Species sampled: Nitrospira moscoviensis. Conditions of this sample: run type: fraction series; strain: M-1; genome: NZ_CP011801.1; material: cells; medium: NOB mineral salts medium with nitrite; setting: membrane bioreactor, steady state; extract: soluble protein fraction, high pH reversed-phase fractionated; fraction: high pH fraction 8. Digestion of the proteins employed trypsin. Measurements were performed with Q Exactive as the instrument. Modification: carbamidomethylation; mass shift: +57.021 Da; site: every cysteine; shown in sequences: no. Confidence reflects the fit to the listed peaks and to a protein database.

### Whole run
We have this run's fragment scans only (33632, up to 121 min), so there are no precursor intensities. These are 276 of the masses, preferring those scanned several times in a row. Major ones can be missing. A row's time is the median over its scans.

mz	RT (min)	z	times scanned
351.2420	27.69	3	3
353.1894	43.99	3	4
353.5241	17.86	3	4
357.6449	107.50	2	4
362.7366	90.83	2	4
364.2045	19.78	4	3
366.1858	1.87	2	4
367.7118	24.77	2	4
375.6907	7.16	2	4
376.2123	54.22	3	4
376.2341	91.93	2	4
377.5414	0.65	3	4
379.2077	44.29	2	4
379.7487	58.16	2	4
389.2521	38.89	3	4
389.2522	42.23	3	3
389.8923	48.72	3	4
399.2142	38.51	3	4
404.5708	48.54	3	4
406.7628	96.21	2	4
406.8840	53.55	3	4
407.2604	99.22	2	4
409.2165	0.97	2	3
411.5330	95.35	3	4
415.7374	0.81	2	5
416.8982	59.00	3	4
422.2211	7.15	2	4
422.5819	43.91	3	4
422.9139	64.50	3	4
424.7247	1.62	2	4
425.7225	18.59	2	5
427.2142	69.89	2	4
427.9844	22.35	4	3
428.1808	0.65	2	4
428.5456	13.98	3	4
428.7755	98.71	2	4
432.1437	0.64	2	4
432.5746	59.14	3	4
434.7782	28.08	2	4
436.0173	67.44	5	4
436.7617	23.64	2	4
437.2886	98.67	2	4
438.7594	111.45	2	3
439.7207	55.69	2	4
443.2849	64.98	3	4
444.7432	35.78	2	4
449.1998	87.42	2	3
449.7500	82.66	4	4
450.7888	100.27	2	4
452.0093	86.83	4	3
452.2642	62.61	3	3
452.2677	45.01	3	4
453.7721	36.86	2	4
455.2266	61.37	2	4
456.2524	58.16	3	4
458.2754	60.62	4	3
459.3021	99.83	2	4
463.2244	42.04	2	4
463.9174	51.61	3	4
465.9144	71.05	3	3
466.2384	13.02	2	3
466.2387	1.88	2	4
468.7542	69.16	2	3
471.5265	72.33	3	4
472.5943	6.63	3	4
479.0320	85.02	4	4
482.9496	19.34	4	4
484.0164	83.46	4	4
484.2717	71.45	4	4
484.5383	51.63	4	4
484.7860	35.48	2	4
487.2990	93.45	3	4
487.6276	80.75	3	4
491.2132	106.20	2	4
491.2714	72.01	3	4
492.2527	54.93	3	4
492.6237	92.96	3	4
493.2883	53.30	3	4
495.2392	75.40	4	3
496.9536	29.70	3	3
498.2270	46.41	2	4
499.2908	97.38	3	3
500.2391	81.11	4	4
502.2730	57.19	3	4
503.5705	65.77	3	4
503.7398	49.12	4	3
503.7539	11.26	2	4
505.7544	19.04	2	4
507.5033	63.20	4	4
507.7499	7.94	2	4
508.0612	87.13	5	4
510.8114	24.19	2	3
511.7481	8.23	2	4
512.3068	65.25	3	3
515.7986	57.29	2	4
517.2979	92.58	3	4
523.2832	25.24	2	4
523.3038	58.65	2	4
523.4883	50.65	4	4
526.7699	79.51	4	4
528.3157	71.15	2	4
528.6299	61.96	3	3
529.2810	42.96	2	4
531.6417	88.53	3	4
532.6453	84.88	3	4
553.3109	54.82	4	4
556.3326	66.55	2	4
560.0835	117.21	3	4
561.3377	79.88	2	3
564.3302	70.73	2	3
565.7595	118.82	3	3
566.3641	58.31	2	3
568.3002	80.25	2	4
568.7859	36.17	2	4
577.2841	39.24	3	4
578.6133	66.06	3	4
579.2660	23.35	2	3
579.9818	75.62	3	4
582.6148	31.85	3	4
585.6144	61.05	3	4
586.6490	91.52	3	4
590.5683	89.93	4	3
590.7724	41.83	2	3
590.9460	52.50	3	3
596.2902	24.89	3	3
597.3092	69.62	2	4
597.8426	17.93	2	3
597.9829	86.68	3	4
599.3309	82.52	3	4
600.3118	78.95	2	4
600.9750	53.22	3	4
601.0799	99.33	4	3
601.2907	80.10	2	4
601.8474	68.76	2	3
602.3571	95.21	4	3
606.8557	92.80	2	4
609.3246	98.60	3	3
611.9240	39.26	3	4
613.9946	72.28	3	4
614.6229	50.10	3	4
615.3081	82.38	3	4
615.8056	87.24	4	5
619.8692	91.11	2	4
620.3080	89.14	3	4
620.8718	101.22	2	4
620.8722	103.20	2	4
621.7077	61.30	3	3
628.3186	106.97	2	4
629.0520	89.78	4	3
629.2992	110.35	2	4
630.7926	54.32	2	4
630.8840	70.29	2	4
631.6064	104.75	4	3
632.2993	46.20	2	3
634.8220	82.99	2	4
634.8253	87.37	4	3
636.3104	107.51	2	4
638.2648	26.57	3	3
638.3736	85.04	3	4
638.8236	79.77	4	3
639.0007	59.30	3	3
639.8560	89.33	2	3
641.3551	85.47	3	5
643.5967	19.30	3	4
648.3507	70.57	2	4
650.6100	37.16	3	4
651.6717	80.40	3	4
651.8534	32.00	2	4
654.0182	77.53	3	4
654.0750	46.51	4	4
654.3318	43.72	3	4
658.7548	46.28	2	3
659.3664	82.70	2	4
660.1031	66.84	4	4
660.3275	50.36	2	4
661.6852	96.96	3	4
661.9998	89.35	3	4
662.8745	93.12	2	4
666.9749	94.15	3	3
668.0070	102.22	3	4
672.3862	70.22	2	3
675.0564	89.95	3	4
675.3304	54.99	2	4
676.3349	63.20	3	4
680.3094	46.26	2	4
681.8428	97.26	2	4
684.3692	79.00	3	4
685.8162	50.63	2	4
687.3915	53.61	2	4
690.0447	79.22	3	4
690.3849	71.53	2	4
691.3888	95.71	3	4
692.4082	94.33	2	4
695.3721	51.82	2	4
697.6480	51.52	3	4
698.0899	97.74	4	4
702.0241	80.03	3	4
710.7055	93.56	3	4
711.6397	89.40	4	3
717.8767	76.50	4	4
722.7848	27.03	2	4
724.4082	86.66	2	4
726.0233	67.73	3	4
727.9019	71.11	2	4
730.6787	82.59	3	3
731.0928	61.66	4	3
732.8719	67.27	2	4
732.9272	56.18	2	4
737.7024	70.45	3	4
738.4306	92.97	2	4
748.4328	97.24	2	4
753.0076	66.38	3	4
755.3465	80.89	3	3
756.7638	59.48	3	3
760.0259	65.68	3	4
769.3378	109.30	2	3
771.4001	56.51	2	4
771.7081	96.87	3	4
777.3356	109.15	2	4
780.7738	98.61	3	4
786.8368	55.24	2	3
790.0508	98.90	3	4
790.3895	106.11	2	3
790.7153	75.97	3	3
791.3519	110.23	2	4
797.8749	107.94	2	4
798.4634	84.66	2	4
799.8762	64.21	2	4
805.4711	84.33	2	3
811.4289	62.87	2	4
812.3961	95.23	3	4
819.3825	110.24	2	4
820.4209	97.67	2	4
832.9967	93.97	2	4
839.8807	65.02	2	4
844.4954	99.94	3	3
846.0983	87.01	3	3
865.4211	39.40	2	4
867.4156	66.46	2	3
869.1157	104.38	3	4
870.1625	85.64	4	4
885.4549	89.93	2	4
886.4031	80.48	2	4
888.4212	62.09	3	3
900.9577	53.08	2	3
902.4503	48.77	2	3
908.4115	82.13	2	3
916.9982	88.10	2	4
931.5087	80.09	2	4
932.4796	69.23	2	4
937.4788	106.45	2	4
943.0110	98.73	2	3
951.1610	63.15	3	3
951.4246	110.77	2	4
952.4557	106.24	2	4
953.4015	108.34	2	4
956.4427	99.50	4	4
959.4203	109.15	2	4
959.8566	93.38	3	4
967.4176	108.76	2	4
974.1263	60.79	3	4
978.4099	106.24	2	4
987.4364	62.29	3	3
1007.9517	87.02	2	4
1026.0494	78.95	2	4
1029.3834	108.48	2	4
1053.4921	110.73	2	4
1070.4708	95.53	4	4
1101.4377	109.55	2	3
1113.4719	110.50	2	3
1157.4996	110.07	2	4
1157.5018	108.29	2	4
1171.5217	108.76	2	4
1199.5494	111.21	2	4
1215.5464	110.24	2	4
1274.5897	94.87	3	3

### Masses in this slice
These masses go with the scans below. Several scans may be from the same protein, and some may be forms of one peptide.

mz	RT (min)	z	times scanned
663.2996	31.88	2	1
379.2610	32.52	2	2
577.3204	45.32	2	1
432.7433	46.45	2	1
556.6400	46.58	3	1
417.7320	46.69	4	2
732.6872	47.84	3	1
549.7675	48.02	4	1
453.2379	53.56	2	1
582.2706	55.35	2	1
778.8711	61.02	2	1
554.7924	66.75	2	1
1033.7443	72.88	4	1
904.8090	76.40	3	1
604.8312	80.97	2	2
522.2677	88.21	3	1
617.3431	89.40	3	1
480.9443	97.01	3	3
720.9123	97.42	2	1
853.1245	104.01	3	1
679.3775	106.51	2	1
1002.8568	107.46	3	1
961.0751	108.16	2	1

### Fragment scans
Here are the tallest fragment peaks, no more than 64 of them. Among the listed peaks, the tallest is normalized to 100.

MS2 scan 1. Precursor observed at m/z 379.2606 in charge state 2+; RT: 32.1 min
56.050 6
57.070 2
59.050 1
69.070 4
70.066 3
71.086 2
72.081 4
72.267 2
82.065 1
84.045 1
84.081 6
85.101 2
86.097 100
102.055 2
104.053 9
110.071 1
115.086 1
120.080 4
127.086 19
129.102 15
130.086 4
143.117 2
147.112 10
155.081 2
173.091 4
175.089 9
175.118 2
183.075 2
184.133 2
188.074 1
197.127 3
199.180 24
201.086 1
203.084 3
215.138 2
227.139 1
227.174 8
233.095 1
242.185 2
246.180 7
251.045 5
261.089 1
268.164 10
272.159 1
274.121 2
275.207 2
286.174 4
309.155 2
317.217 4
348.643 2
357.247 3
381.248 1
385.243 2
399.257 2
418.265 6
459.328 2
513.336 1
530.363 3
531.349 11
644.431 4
Hits:
1. ILLTAVK (confidence 95%)
Peak identities:
- y(1), 147.11
- y(2), 246.18
- y(3), 317.22
- y(4), 418.27
- y(5), 531.35
- y(6), 644.43
- b(2), 227.17
- y(1)-H2O, 129.10
- y(1)-NH3, 130.09
- y(5)-H2O, 513.34
- a(2), 199.18
- int. TA-H2O, 155.08
- int. TA, 173.09
- int. LT-H2O, 197.13
- int. LT, 215.14
- int. LTA-H2O, 268.16
- int. TAV, 272.16
- int. LTA, 286.17
- int. LTAV, 385.24
- int. LLTA, 399.26
- imm V, 72.08
- imm K-NH3, 84.08
- imm L/I, 86.10

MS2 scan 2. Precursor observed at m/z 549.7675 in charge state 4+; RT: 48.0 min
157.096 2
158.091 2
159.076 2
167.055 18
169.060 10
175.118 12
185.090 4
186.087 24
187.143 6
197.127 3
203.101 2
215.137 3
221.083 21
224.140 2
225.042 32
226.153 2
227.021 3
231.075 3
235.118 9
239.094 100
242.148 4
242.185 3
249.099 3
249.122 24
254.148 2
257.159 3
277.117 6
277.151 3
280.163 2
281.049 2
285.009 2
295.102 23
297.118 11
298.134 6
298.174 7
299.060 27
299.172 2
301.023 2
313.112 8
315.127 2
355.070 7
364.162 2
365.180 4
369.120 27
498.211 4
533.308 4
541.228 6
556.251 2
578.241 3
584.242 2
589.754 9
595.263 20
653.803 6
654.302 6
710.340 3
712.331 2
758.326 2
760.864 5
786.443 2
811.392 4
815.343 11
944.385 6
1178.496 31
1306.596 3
Hits:
1. FEGQLTTIKPHEGYPCYR (confidence 99%)
Peak identities:
- y(1), 175.12
- y(3), 498.21
- y(4), 595.26
- y(4)++, 298.13
- y(5), 758.33
- y(6), 815.34
- y(7), 944.39
- y(8)++, 541.23
- y(9), 1178.50
- y(9)++, 589.75
- y(10), 1306.60
- y(10)++, 653.80
- y(11)++, 710.34
- y(12)++, 760.86
- y(13)++, 811.39
- b(2), 277.12
- y(1)-NH3, 158.09
- y(4)-NH3, 578.24
- a(2), 249.12
- int. EGQ-H2O, 297.12
- int. GQL, 299.17
- int. EGQ, 315.13
- int. PHE, 364.16
- int. PHEGY, 584.24
- y(10)++ M+1, 654.30

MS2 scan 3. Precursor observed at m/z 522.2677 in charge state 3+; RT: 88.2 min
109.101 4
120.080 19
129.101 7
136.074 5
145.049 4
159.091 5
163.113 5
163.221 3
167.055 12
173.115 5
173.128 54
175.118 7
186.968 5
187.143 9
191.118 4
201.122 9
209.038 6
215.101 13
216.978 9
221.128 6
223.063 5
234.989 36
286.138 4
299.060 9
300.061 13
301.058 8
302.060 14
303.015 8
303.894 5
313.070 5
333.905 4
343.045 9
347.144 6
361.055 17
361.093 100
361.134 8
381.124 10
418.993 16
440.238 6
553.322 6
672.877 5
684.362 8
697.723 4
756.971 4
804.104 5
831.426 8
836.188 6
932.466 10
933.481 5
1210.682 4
Hits:
1. TVVDAFTFMLQHR (confidence 99%)
Peak identities:
- y(1), 175.12
- y(3), 440.24
- y(4), 553.32
- y(5), 684.36
- y(6), 831.43
- y(7), 932.47
- b(2), 201.12
- a(2), 173.13
- int. VDA, 286.14
- imm F, 120.08

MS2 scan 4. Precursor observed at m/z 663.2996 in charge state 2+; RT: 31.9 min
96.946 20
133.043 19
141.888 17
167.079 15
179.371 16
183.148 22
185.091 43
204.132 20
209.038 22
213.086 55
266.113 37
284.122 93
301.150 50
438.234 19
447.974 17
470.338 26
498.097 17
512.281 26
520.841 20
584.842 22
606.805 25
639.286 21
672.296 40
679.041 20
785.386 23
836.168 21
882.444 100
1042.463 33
Hits:
1. DPACPLCGPNPK (confidence 90%)
Peak identities:
- y(5), 512.28
- y(6), 672.30
- y(7), 785.39
- y(8), 882.44
- y(9), 1042.46
- b(2), 213.09
- b(3), 284.12
- y(4)-NH3, 438.23
- b(3)-H2O, 266.11
- a(2), 185.09
- int. PLCGPN, 639.29
- imm C(cam), 133.04

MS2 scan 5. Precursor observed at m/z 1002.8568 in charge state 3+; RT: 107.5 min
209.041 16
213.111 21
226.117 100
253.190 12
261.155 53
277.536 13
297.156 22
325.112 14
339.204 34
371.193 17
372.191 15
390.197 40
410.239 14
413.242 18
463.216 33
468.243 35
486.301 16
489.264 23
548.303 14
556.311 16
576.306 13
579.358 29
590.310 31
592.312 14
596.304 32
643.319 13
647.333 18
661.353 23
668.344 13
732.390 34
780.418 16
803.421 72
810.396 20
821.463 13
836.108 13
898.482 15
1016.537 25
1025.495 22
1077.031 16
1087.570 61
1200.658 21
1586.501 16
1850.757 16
Hits:
1. ALYDLAYNTIAPQIEQIANVAAATVEGGK picked at isotope +2 (confidence 99%)
Peak identities:
- y(3), 261.16
- y(4), 390.20
- y(5), 489.26
- y(6), 590.31
- y(7), 661.35
- y(8), 732.39
- y(9), 803.42
- y(11), 1016.54
- y(12), 1087.57
- y(13), 1200.66
- y(18)++, 898.48
- b(4), 463.22
- b(5), 576.31
- b(6), 647.33
- b(7), 810.40
- b(9), 1025.50
- y(4)-H2O, 372.19
- y(13)-NH3++, 592.31
- a(5), 548.30
- int. PQ, 226.12
- int. APQ, 297.16
- int. PQI, 339.20
- int. QIE, 371.19
- int. IAPQ, 410.24
- int. PQIE, 468.24
- int. PQIEQ, 596.30

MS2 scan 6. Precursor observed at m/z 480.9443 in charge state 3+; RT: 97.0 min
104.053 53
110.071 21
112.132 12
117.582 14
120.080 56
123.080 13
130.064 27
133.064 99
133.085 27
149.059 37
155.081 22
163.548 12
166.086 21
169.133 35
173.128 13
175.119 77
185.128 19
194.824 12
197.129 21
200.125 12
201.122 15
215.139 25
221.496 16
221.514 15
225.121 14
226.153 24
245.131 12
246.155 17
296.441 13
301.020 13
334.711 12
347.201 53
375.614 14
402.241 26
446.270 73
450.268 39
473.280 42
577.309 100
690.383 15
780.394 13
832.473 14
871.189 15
Hits:
1. ELGPVLAALMVTAR (confidence 99%)
Peak identities:
- y(1), 175.12
- y(2), 246.16
- y(3), 347.20
- y(4), 446.27
- y(5), 577.31
- y(8), 832.47
- y(9)++, 473.28
- b(2)-H2O, 225.12
- a(2), 215.14
- imm M, 104.05

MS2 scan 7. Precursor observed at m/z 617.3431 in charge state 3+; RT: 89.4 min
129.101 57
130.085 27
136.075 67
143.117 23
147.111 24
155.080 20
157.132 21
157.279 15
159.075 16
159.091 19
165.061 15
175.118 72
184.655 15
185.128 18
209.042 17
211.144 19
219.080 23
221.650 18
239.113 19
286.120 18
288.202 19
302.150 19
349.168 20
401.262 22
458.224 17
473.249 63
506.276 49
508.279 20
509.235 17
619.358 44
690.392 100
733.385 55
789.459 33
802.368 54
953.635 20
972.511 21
Hits:
1. KFGSEALLGSAVALSMIR (confidence 90%)
Peak identities:
- y(1), 175.12
- y(2), 288.20
- y(4), 506.28
- y(5), 619.36
- y(6), 690.39
- y(7), 789.46
- b(7), 733.39
- b(10)-H2O, 972.51

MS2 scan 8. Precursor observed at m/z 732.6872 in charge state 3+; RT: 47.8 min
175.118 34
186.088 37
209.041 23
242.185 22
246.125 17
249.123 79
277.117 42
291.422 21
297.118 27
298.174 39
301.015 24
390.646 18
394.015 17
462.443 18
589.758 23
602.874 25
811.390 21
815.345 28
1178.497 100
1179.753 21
The same neutral mass as scan 2, in a different charge state and at about the same time. The peaks in common include that scan's b(2), y(1), y(6), y(9), y(9)++ and y(13)++.
Hits:
1. FEGQLTTIKPHEGYPCYR (confidence 90%)
Peak identities:
- y(1), 175.12
- y(6), 815.35
- y(9), 1178.50
- y(9)++, 589.76
- y(13)++, 811.39
- b(2), 277.12
- a(2), 249.12
- int. GQ, 186.09
- int. IK, 242.19

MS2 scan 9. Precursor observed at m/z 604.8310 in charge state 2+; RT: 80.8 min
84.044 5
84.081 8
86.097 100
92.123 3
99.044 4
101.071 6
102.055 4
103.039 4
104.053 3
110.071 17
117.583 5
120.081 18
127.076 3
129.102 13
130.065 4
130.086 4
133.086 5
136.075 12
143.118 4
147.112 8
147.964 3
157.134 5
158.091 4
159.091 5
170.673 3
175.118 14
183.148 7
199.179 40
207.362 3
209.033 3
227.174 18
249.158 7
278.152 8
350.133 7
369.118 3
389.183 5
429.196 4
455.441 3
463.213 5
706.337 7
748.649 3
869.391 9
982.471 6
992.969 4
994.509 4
Hits:
1. LLIYDALEMK (confidence 99%)
Peak identities:
- y(1), 147.11
- y(2), 278.15
- y(6), 706.34
- y(7), 869.39
- y(8), 982.47
- b(2), 227.17
- y(1)-H2O, 129.10
- y(1)-NH3, 130.09
- y(3)-H2O, 389.18
- a(2), 199.18
- int. YDA, 350.13
- int. DALE, 429.20
- int. IYDA, 463.21
- imm E-H2O, 84.04
- imm K-NH3, 84.08
- imm L/I, 86.10
- imm E, 102.06
- imm M, 104.05
- imm Y, 136.08

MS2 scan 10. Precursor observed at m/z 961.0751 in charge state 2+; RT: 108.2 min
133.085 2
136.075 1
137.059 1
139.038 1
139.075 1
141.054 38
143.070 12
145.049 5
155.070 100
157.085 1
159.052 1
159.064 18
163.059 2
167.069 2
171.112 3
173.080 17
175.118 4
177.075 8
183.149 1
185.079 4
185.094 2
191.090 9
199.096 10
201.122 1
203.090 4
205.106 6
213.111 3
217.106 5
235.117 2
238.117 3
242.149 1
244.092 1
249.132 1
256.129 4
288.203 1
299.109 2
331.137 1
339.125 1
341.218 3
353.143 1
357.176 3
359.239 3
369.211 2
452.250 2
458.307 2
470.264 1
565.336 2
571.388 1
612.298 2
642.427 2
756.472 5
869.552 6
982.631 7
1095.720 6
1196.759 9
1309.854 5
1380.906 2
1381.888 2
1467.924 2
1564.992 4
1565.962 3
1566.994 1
Hits:
1. IGADPSALTLLLNALVALR (confidence 99%)
Peak identities:
- y(1), 175.12
- y(2), 288.20
- y(3), 359.24
- y(4), 458.31
- y(5), 571.39
- y(6), 642.43
- y(7), 756.47
- y(8), 869.55
- y(9), 982.63
- y(10), 1095.72
- y(11), 1196.76
- y(12), 1309.85
- y(13), 1380.91
- y(14), 1467.92
- y(15), 1564.99
- b(2), 171.11
- b(3), 242.15
- b(4), 357.18
- b(7), 612.30

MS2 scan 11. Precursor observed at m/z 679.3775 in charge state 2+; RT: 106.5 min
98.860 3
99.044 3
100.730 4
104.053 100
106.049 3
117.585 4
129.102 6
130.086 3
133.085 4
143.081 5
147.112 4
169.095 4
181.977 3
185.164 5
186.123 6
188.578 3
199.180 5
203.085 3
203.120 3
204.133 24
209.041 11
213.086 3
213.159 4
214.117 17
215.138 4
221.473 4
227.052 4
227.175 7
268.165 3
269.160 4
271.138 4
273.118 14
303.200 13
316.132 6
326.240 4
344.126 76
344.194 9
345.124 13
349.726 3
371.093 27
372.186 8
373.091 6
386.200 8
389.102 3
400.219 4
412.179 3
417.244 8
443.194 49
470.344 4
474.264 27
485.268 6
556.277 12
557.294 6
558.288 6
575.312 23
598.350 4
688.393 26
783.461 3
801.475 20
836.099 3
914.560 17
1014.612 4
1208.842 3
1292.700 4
Hits:
1. ILSQDEIDALLK (confidence 30%)
2. anything else (confidence 70%)
Peak identities:
- y(1), 147.11
- y(7), 801.48
- b(2), 227.18
- b(5), 557.29
- y(1)-H2O, 129.10
- y(1)-NH3, 130.09
- y(7)-H2O, 783.46
- a(2), 199.18
Likely co-fragmented peptide: AAAMVLIITGNVGK/2 at m/z 679.39, with b(2) 143.08, y(2) 204.13, b(3) 214.12, y(3) 303.20, y(4) 417.24, y(5) 474.26, y(6) 575.31

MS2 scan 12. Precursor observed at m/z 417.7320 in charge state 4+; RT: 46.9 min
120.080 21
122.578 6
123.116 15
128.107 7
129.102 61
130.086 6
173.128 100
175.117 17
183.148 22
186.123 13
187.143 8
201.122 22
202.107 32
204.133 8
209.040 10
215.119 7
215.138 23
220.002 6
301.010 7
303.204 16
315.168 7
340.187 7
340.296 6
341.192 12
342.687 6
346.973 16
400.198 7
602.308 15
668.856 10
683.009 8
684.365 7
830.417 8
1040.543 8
Hits:
1. SILEGKPIEVFNHGK (confidence 99%)
Peak identities:
- y(2), 204.13
- y(3), 341.19
- y(5), 602.31
- y(7), 830.42
- y(8)+++, 315.17
- y(9), 1040.54
- b(2), 201.12
- y(1)-H2O, 129.10
- y(1)-NH3, 130.09
- y(2)-H2O, 186.12
- y(12)-H2O++, 668.86
- a(2), 173.13
- int. PIE, 340.19
- imm F, 120.08

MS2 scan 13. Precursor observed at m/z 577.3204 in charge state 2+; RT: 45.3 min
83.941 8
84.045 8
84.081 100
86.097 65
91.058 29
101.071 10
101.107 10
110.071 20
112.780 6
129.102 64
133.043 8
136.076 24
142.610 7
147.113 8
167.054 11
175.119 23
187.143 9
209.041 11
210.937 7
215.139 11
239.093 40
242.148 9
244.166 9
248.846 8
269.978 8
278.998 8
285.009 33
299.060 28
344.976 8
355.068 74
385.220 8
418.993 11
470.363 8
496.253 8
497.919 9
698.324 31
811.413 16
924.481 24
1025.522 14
Hits:
1. KTLISASMFR (confidence 90%)
Peak identities:
- y(1), 175.12
- y(6), 698.32
- y(7), 811.41
- y(8), 924.48
- a(1), 101.11
- imm K-NH3, 84.08
- imm L/I, 86.10

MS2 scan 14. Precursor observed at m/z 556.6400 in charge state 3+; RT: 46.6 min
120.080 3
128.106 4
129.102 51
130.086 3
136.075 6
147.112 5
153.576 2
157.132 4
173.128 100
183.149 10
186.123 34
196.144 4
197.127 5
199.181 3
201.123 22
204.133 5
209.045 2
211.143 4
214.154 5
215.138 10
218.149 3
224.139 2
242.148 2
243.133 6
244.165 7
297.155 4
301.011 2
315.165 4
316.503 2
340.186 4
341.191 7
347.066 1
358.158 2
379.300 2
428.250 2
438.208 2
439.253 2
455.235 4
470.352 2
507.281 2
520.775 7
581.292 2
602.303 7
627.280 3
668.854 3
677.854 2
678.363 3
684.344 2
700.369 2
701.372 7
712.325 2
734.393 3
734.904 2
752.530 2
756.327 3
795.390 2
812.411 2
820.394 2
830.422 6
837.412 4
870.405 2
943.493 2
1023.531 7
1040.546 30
The same neutral mass as scan 12, at another charge and at about the same time. The peaks in common include scan 12's b(2), y(2), y(3), y(5), y(7) and y(9).
Hits:
1. SILEGKPIEVFNHGK (confidence 99%)
Peak identities:
- y(1), 147.11
- y(2), 204.13
- y(3), 341.19
- y(4), 455.24
- y(5), 602.30
- y(6), 701.37
- y(7), 830.42
- y(8), 943.49
- y(9), 1040.55
- y(9)++, 520.78
- y(12)++, 677.85
- y(13)++, 734.39
- b(2), 201.12
- y(1)-H2O, 129.10
- y(1)-NH3, 130.09
- y(2)-H2O, 186.12
- y(4)-NH3, 438.21
- y(6)-NH3, 684.34
- y(7)-H2O, 812.41
- y(9)-NH3, 1023.53
- y(12)-H2O++, 668.85
- a(2), 173.13
- int. PI-CO, 183.15
- int. PI, 211.14
- int. LE-CO, 215.14
- int. LE, 243.13
- int. EGK-H2O, 297.16
- int. EGK, 315.17
- int. PIE, 340.19
- int. LEGK, 428.25
- int. PIEV, 439.25
- imm F, 120.08

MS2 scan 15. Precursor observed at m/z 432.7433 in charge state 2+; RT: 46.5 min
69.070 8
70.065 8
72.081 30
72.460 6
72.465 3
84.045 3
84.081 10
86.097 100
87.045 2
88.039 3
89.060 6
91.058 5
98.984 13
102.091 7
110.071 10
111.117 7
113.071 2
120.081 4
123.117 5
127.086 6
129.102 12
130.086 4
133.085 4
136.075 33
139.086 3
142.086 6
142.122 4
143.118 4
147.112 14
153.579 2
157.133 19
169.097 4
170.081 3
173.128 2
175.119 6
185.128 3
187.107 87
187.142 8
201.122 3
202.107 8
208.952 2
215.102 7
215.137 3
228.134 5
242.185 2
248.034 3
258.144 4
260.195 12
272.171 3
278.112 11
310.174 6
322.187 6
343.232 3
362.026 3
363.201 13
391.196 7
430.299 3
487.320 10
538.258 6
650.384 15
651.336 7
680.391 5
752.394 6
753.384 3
Hits:
1. DVYGGILK (confidence 99%)
Peak identities:
- y(1), 147.11
- y(2), 260.20
- y(4), 430.30
- y(5), 487.32
- y(6), 650.38
- b(2), 215.10
- y(1)-H2O, 129.10
- y(1)-NH3, 130.09
- y(2)-H2O, 242.19
- a(1), 88.04
- a(2), 187.11
- int. GGI, 228.13
- int. YGG, 278.11
- int. YGGI, 391.20
- imm V, 72.08
- imm K-NH3, 84.08
- imm L/I, 86.10
- imm Y, 136.08

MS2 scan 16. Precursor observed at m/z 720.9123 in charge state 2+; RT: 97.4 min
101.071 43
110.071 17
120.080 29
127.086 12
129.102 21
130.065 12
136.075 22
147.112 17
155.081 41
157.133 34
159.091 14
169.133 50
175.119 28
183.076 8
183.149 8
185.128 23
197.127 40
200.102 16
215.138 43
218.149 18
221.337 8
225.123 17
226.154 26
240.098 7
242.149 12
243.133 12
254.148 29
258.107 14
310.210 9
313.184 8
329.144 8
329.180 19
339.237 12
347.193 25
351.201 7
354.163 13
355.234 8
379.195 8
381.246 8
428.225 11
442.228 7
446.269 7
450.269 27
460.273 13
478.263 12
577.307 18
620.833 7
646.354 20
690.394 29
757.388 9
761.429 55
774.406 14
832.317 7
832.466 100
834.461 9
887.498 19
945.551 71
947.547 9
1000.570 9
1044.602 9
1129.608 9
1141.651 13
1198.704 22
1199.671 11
Same neutral mass as scan 6, in a different charge state and at about the same time. Shared peaks include scan 6's y(1), y(4), y(5) and y(8).
Hits:
1. ELGPVLAALMVTAR (confidence 99%)
Peak identities:
- y(1), 175.12
- y(4), 446.27
- y(5), 577.31
- y(6), 690.39
- y(7), 761.43
- y(8), 832.47
- y(9), 945.55
- y(12), 1198.70
- b(2), 243.13
- b(2)-H2O, 225.12
- b(4)-H2O, 379.20
- b(5)-H2O, 478.26
- a(2), 215.14
- int. GPV, 254.15
- int. PVL, 310.21
- int. VLAA, 355.23
- int. PVLA, 381.25

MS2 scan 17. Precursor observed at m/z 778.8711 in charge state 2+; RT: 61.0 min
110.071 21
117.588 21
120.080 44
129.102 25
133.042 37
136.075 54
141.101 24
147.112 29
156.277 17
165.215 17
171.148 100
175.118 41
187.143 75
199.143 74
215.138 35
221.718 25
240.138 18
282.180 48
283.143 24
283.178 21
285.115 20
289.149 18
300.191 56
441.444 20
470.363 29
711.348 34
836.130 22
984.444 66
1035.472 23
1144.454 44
Hits:
1. VVTLCTGDMGFSAAK (confidence 90%)
Peak identities:
- y(1), 147.11
- y(7), 711.35
- y(10), 984.44
- b(2), 199.14
- b(3), 300.19
- y(1)-H2O, 129.10
- b(3)-H2O, 282.18
- a(2), 171.15
- int. TL-CO, 187.14
- int. TL, 215.14
- imm F, 120.08
- imm C(cam), 133.04

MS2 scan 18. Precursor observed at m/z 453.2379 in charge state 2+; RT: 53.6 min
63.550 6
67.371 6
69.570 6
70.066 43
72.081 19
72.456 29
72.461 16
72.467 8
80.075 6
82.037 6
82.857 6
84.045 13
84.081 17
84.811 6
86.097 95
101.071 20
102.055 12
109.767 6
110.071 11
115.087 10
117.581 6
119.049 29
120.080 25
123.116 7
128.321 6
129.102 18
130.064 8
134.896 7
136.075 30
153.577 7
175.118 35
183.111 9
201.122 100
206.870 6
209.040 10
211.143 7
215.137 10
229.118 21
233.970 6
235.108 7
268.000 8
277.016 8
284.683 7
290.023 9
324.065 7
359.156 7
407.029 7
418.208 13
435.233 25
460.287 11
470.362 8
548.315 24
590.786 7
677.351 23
Hits:
1. DLELPYR (confidence 95%)
Peak identities:
- y(1), 175.12
- y(3), 435.23
- y(4), 548.32
- y(5), 677.35
- b(2), 229.12
- y(3)-NH3, 418.21
- a(2), 201.12
- int. LP, 211.14
- imm P, 70.07
- imm E-H2O, 84.05
- imm L/I, 86.10
- imm E, 102.06
- imm Y, 136.08

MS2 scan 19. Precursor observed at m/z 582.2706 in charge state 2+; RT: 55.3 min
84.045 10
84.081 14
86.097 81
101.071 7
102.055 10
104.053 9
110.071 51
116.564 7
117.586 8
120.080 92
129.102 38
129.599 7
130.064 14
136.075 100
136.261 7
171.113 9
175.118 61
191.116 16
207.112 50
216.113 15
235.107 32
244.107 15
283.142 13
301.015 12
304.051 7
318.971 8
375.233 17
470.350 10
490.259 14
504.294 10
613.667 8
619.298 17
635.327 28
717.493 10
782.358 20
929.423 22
Hits:
1. YAFYEDSLR (confidence 99%)
Peak identities:
- y(1), 175.12
- y(3), 375.23
- y(4), 490.26
- y(5), 619.30
- y(6), 782.36
- y(7), 929.42
- b(2), 235.11
- a(2), 207.11
- imm E-H2O, 84.05
- imm L/I, 86.10
- imm E, 102.06
- imm F, 120.08
- imm Y, 136.08

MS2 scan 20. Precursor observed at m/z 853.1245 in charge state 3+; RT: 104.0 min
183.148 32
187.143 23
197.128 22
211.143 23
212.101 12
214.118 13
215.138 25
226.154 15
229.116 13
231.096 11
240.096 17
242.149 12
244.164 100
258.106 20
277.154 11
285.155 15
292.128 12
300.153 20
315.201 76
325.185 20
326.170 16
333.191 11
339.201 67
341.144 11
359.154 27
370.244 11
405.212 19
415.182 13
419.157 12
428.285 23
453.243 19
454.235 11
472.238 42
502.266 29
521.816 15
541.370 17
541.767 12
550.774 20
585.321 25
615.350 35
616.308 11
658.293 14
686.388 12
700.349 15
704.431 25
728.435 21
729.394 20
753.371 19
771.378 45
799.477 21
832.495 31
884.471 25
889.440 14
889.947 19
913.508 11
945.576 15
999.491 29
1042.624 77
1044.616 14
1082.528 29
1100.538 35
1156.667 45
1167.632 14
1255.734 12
Hits:
1. ITEQIDALDTMAVNPLQYLIAPK (confidence 99%)
Peak identities:
- y(2), 244.16
- y(3), 315.20
- y(4), 428.29
- y(5), 541.37
- y(6), 704.43
- y(7), 832.50
- y(8), 945.58
- y(9), 1042.62
- y(9)++, 521.82
- y(10), 1156.67
- y(11), 1255.73
- b(2), 215.14
- b(4), 472.24
- b(5), 585.32
- b(6), 700.35
- b(7), 771.38
- b(8), 884.47
- b(9), 999.49
- b(10), 1100.54
- y(2)-H2O, 226.15
- b(2)-H2O, 197.13
- b(3)-H2O, 326.17
- b(7)-H2O, 753.37
- b(10)-H2O, 1082.53
- a(2), 187.14
- int. PL-CO, 183.15
- int. PL, 211.14
- int. NP, 212.10
- int. VN, 214.12
- int. ID, 229.12
- int. TE, 231.10
- int. EQ-H2O, 240.10
- int. QI, 242.15
- int. EQ, 258.11
- int. YL, 277.15
- int. AVN, 285.16
- int. QY, 292.13
- int. IDA, 300.15
- int. NPL, 325.19
- int. PLQ, 339.20
- int. TEQ-H2O, 341.14
- int. TEQ, 359.15
- int. LQY, 405.21
- int. DALD, 415.18
- int. DTMA, 419.16
- int. NPLQ, 453.24
- int. PLQY, 502.27
- int. PLQYL, 615.35
- int. PLQYLI, 728.44

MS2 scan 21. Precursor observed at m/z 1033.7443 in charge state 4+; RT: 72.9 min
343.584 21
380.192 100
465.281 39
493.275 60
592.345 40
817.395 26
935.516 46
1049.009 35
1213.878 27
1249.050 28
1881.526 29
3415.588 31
Hits:
1. IEHLVYASSSSVYGGNTHMPFSIHDNVDHPVSLYAASK picked at isotope +2 (confidence 55%)
2. anything else (confidence 45%)
Peak identities:
- y(9), 935.52
- b(3), 380.19
- b(4), 493.28
- b(5), 592.35
- a(4), 465.28

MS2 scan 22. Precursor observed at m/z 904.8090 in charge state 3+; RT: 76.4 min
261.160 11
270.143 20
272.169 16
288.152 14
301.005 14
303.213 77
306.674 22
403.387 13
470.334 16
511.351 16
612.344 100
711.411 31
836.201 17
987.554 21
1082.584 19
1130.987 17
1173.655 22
Hits:
1. SSLFNPNSGPHSSLISVYLVPPDKR picked at isotope +1 (confidence 85%)
2. anything else (confidence 15%)
Peak identities:
- y(2), 303.21
- y(5), 612.34
- y(5)++, 306.67
- y(6), 711.41
- y(8), 987.55
- y(10), 1173.66
- b(3), 288.15
- b(3)-H2O, 270.14
- int. LF, 261.16

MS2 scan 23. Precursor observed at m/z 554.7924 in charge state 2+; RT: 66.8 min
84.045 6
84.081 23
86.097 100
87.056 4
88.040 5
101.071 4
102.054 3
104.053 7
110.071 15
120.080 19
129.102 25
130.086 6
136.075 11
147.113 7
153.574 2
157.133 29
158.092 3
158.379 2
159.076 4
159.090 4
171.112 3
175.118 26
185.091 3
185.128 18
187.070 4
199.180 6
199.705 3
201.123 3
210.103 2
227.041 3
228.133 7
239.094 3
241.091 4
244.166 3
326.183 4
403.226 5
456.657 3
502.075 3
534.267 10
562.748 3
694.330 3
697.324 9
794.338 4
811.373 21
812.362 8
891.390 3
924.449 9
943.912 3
Hits:
1. ALINYMLDR (confidence 99%)
Peak identities:
- y(1), 175.12
- y(3), 403.23
- y(4), 534.27
- y(5), 697.32
- y(6), 811.37
- y(7), 924.45
- b(2), 185.13
- y(1)-NH3, 158.09
- y(6)-NH3, 794.34
- a(2), 157.13
- int. IN, 228.13
- imm L/I, 86.10
- imm N, 87.06
- imm D, 88.04
- imm M, 104.05
- imm Y, 136.08

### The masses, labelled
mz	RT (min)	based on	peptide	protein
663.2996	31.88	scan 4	DPACPLCGPNPK	moeB
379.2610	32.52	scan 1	ILLTAVK	Putative O-methyltransferase, family 2 (A0A0K2GGH7)
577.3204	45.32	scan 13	KTLISASMFR	moeB
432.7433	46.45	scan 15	DVYGGILK	yrbE
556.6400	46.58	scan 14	SILEGKPIEVFNHGK	Putative 37.6 kDa protein in cld 5'region (A0A0K2GJV1)
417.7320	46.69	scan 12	SILEGKPIEVFNHGK	Putative 37.6 kDa protein in cld 5'region (A0A0K2GJV1)
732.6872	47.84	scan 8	FEGQLTTIKPHEGYPCYR	moeB
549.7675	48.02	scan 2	FEGQLTTIKPHEGYPCYR	moeB
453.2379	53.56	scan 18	DLELPYR	serS
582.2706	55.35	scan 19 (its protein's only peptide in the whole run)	YAFYEDSLR	Peptidase S9 prolyl oligopeptidase catalytic domain-containing protein (A0A0K2G9I1) (rests on one peptide)
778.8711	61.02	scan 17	VVTLCTGDMGFSAAK	serS
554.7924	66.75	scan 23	ALINYMLDR	serS
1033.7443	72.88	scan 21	IEHLVYASSSSVYGGNTHMPFSIHDNVDHPVSLYAASK picked at isotope +2 (uncertain)	Putative 37.6 kDa protein in cld 5'region (A0A0K2GJV1), if the peptide is right
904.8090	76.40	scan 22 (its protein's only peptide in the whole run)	SSLFNPNSGPHSSLISVYLVPPDKR picked at isotope +1	acrB (rests on one peptide)
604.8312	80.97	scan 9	LLIYDALEMK	moeB
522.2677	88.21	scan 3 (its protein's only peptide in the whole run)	TVVDAFTFMLQHR	Uncharacterized protein (A0A0K2GAF0) (rests on one peptide)
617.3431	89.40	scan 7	KFGSEALLGSAVALSMIR	yrbE
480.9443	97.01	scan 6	ELGPVLAALMVTAR	yrbE
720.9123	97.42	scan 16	ELGPVLAALMVTAR	yrbE
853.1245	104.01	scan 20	ITEQIDALDTMAVNPLQYLIAPK	yrbE
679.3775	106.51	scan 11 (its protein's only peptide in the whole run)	ILSQDEIDALLK (only a guess)	fliM, if the peptide is right (rests on one peptide)
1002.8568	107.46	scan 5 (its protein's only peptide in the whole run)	ALYDLAYNTIAPQIEQIANVAAATVEGGK picked at isotope +2	acrB (rests on one peptide)
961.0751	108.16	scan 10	IGADPSALTLLLNALVALR	Putative O-methyltransferase, family 2 (A0A0K2GGH7)

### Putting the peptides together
- Scans 1 and 10: 2 peptides of Putative O-methyltransferase, family 2 (NITMOv2_3654, A0A0K2GGH7). These scans cover residues 23-29 and 50-68 of its 327 residues.
- Scans 2, 4, 8, 9 and 13: 4 peptides of Molybdopterin-synthase adenylyltransferase (moeB, A0A0K2GDY5). These scans cover residues 146-173, 224-233 and 242-253 of its 267 residues.
- Scans 5 and 22: 2 peptides of Acriflavin resistance protein acrB (acrB, A0A0K2G7X4). These scans cover residues 152-180 and 616-640 of its 1062 residues.
- Scans 6, 7, 15, 16 and 20: 4 peptides of Toluene transporter subunit: membrane component of ABC superfamily (yrbE, A0A0K2G968). These scans cover residues 79-110, 124-146 and 196-203 of its 256 residues.
- Scans 17, 18 and 23: 3 peptides of Serine--tRNA ligase (serS, A0A0K2GAW0). These scans cover residues 175-183 and 311-332 of its 428 residues.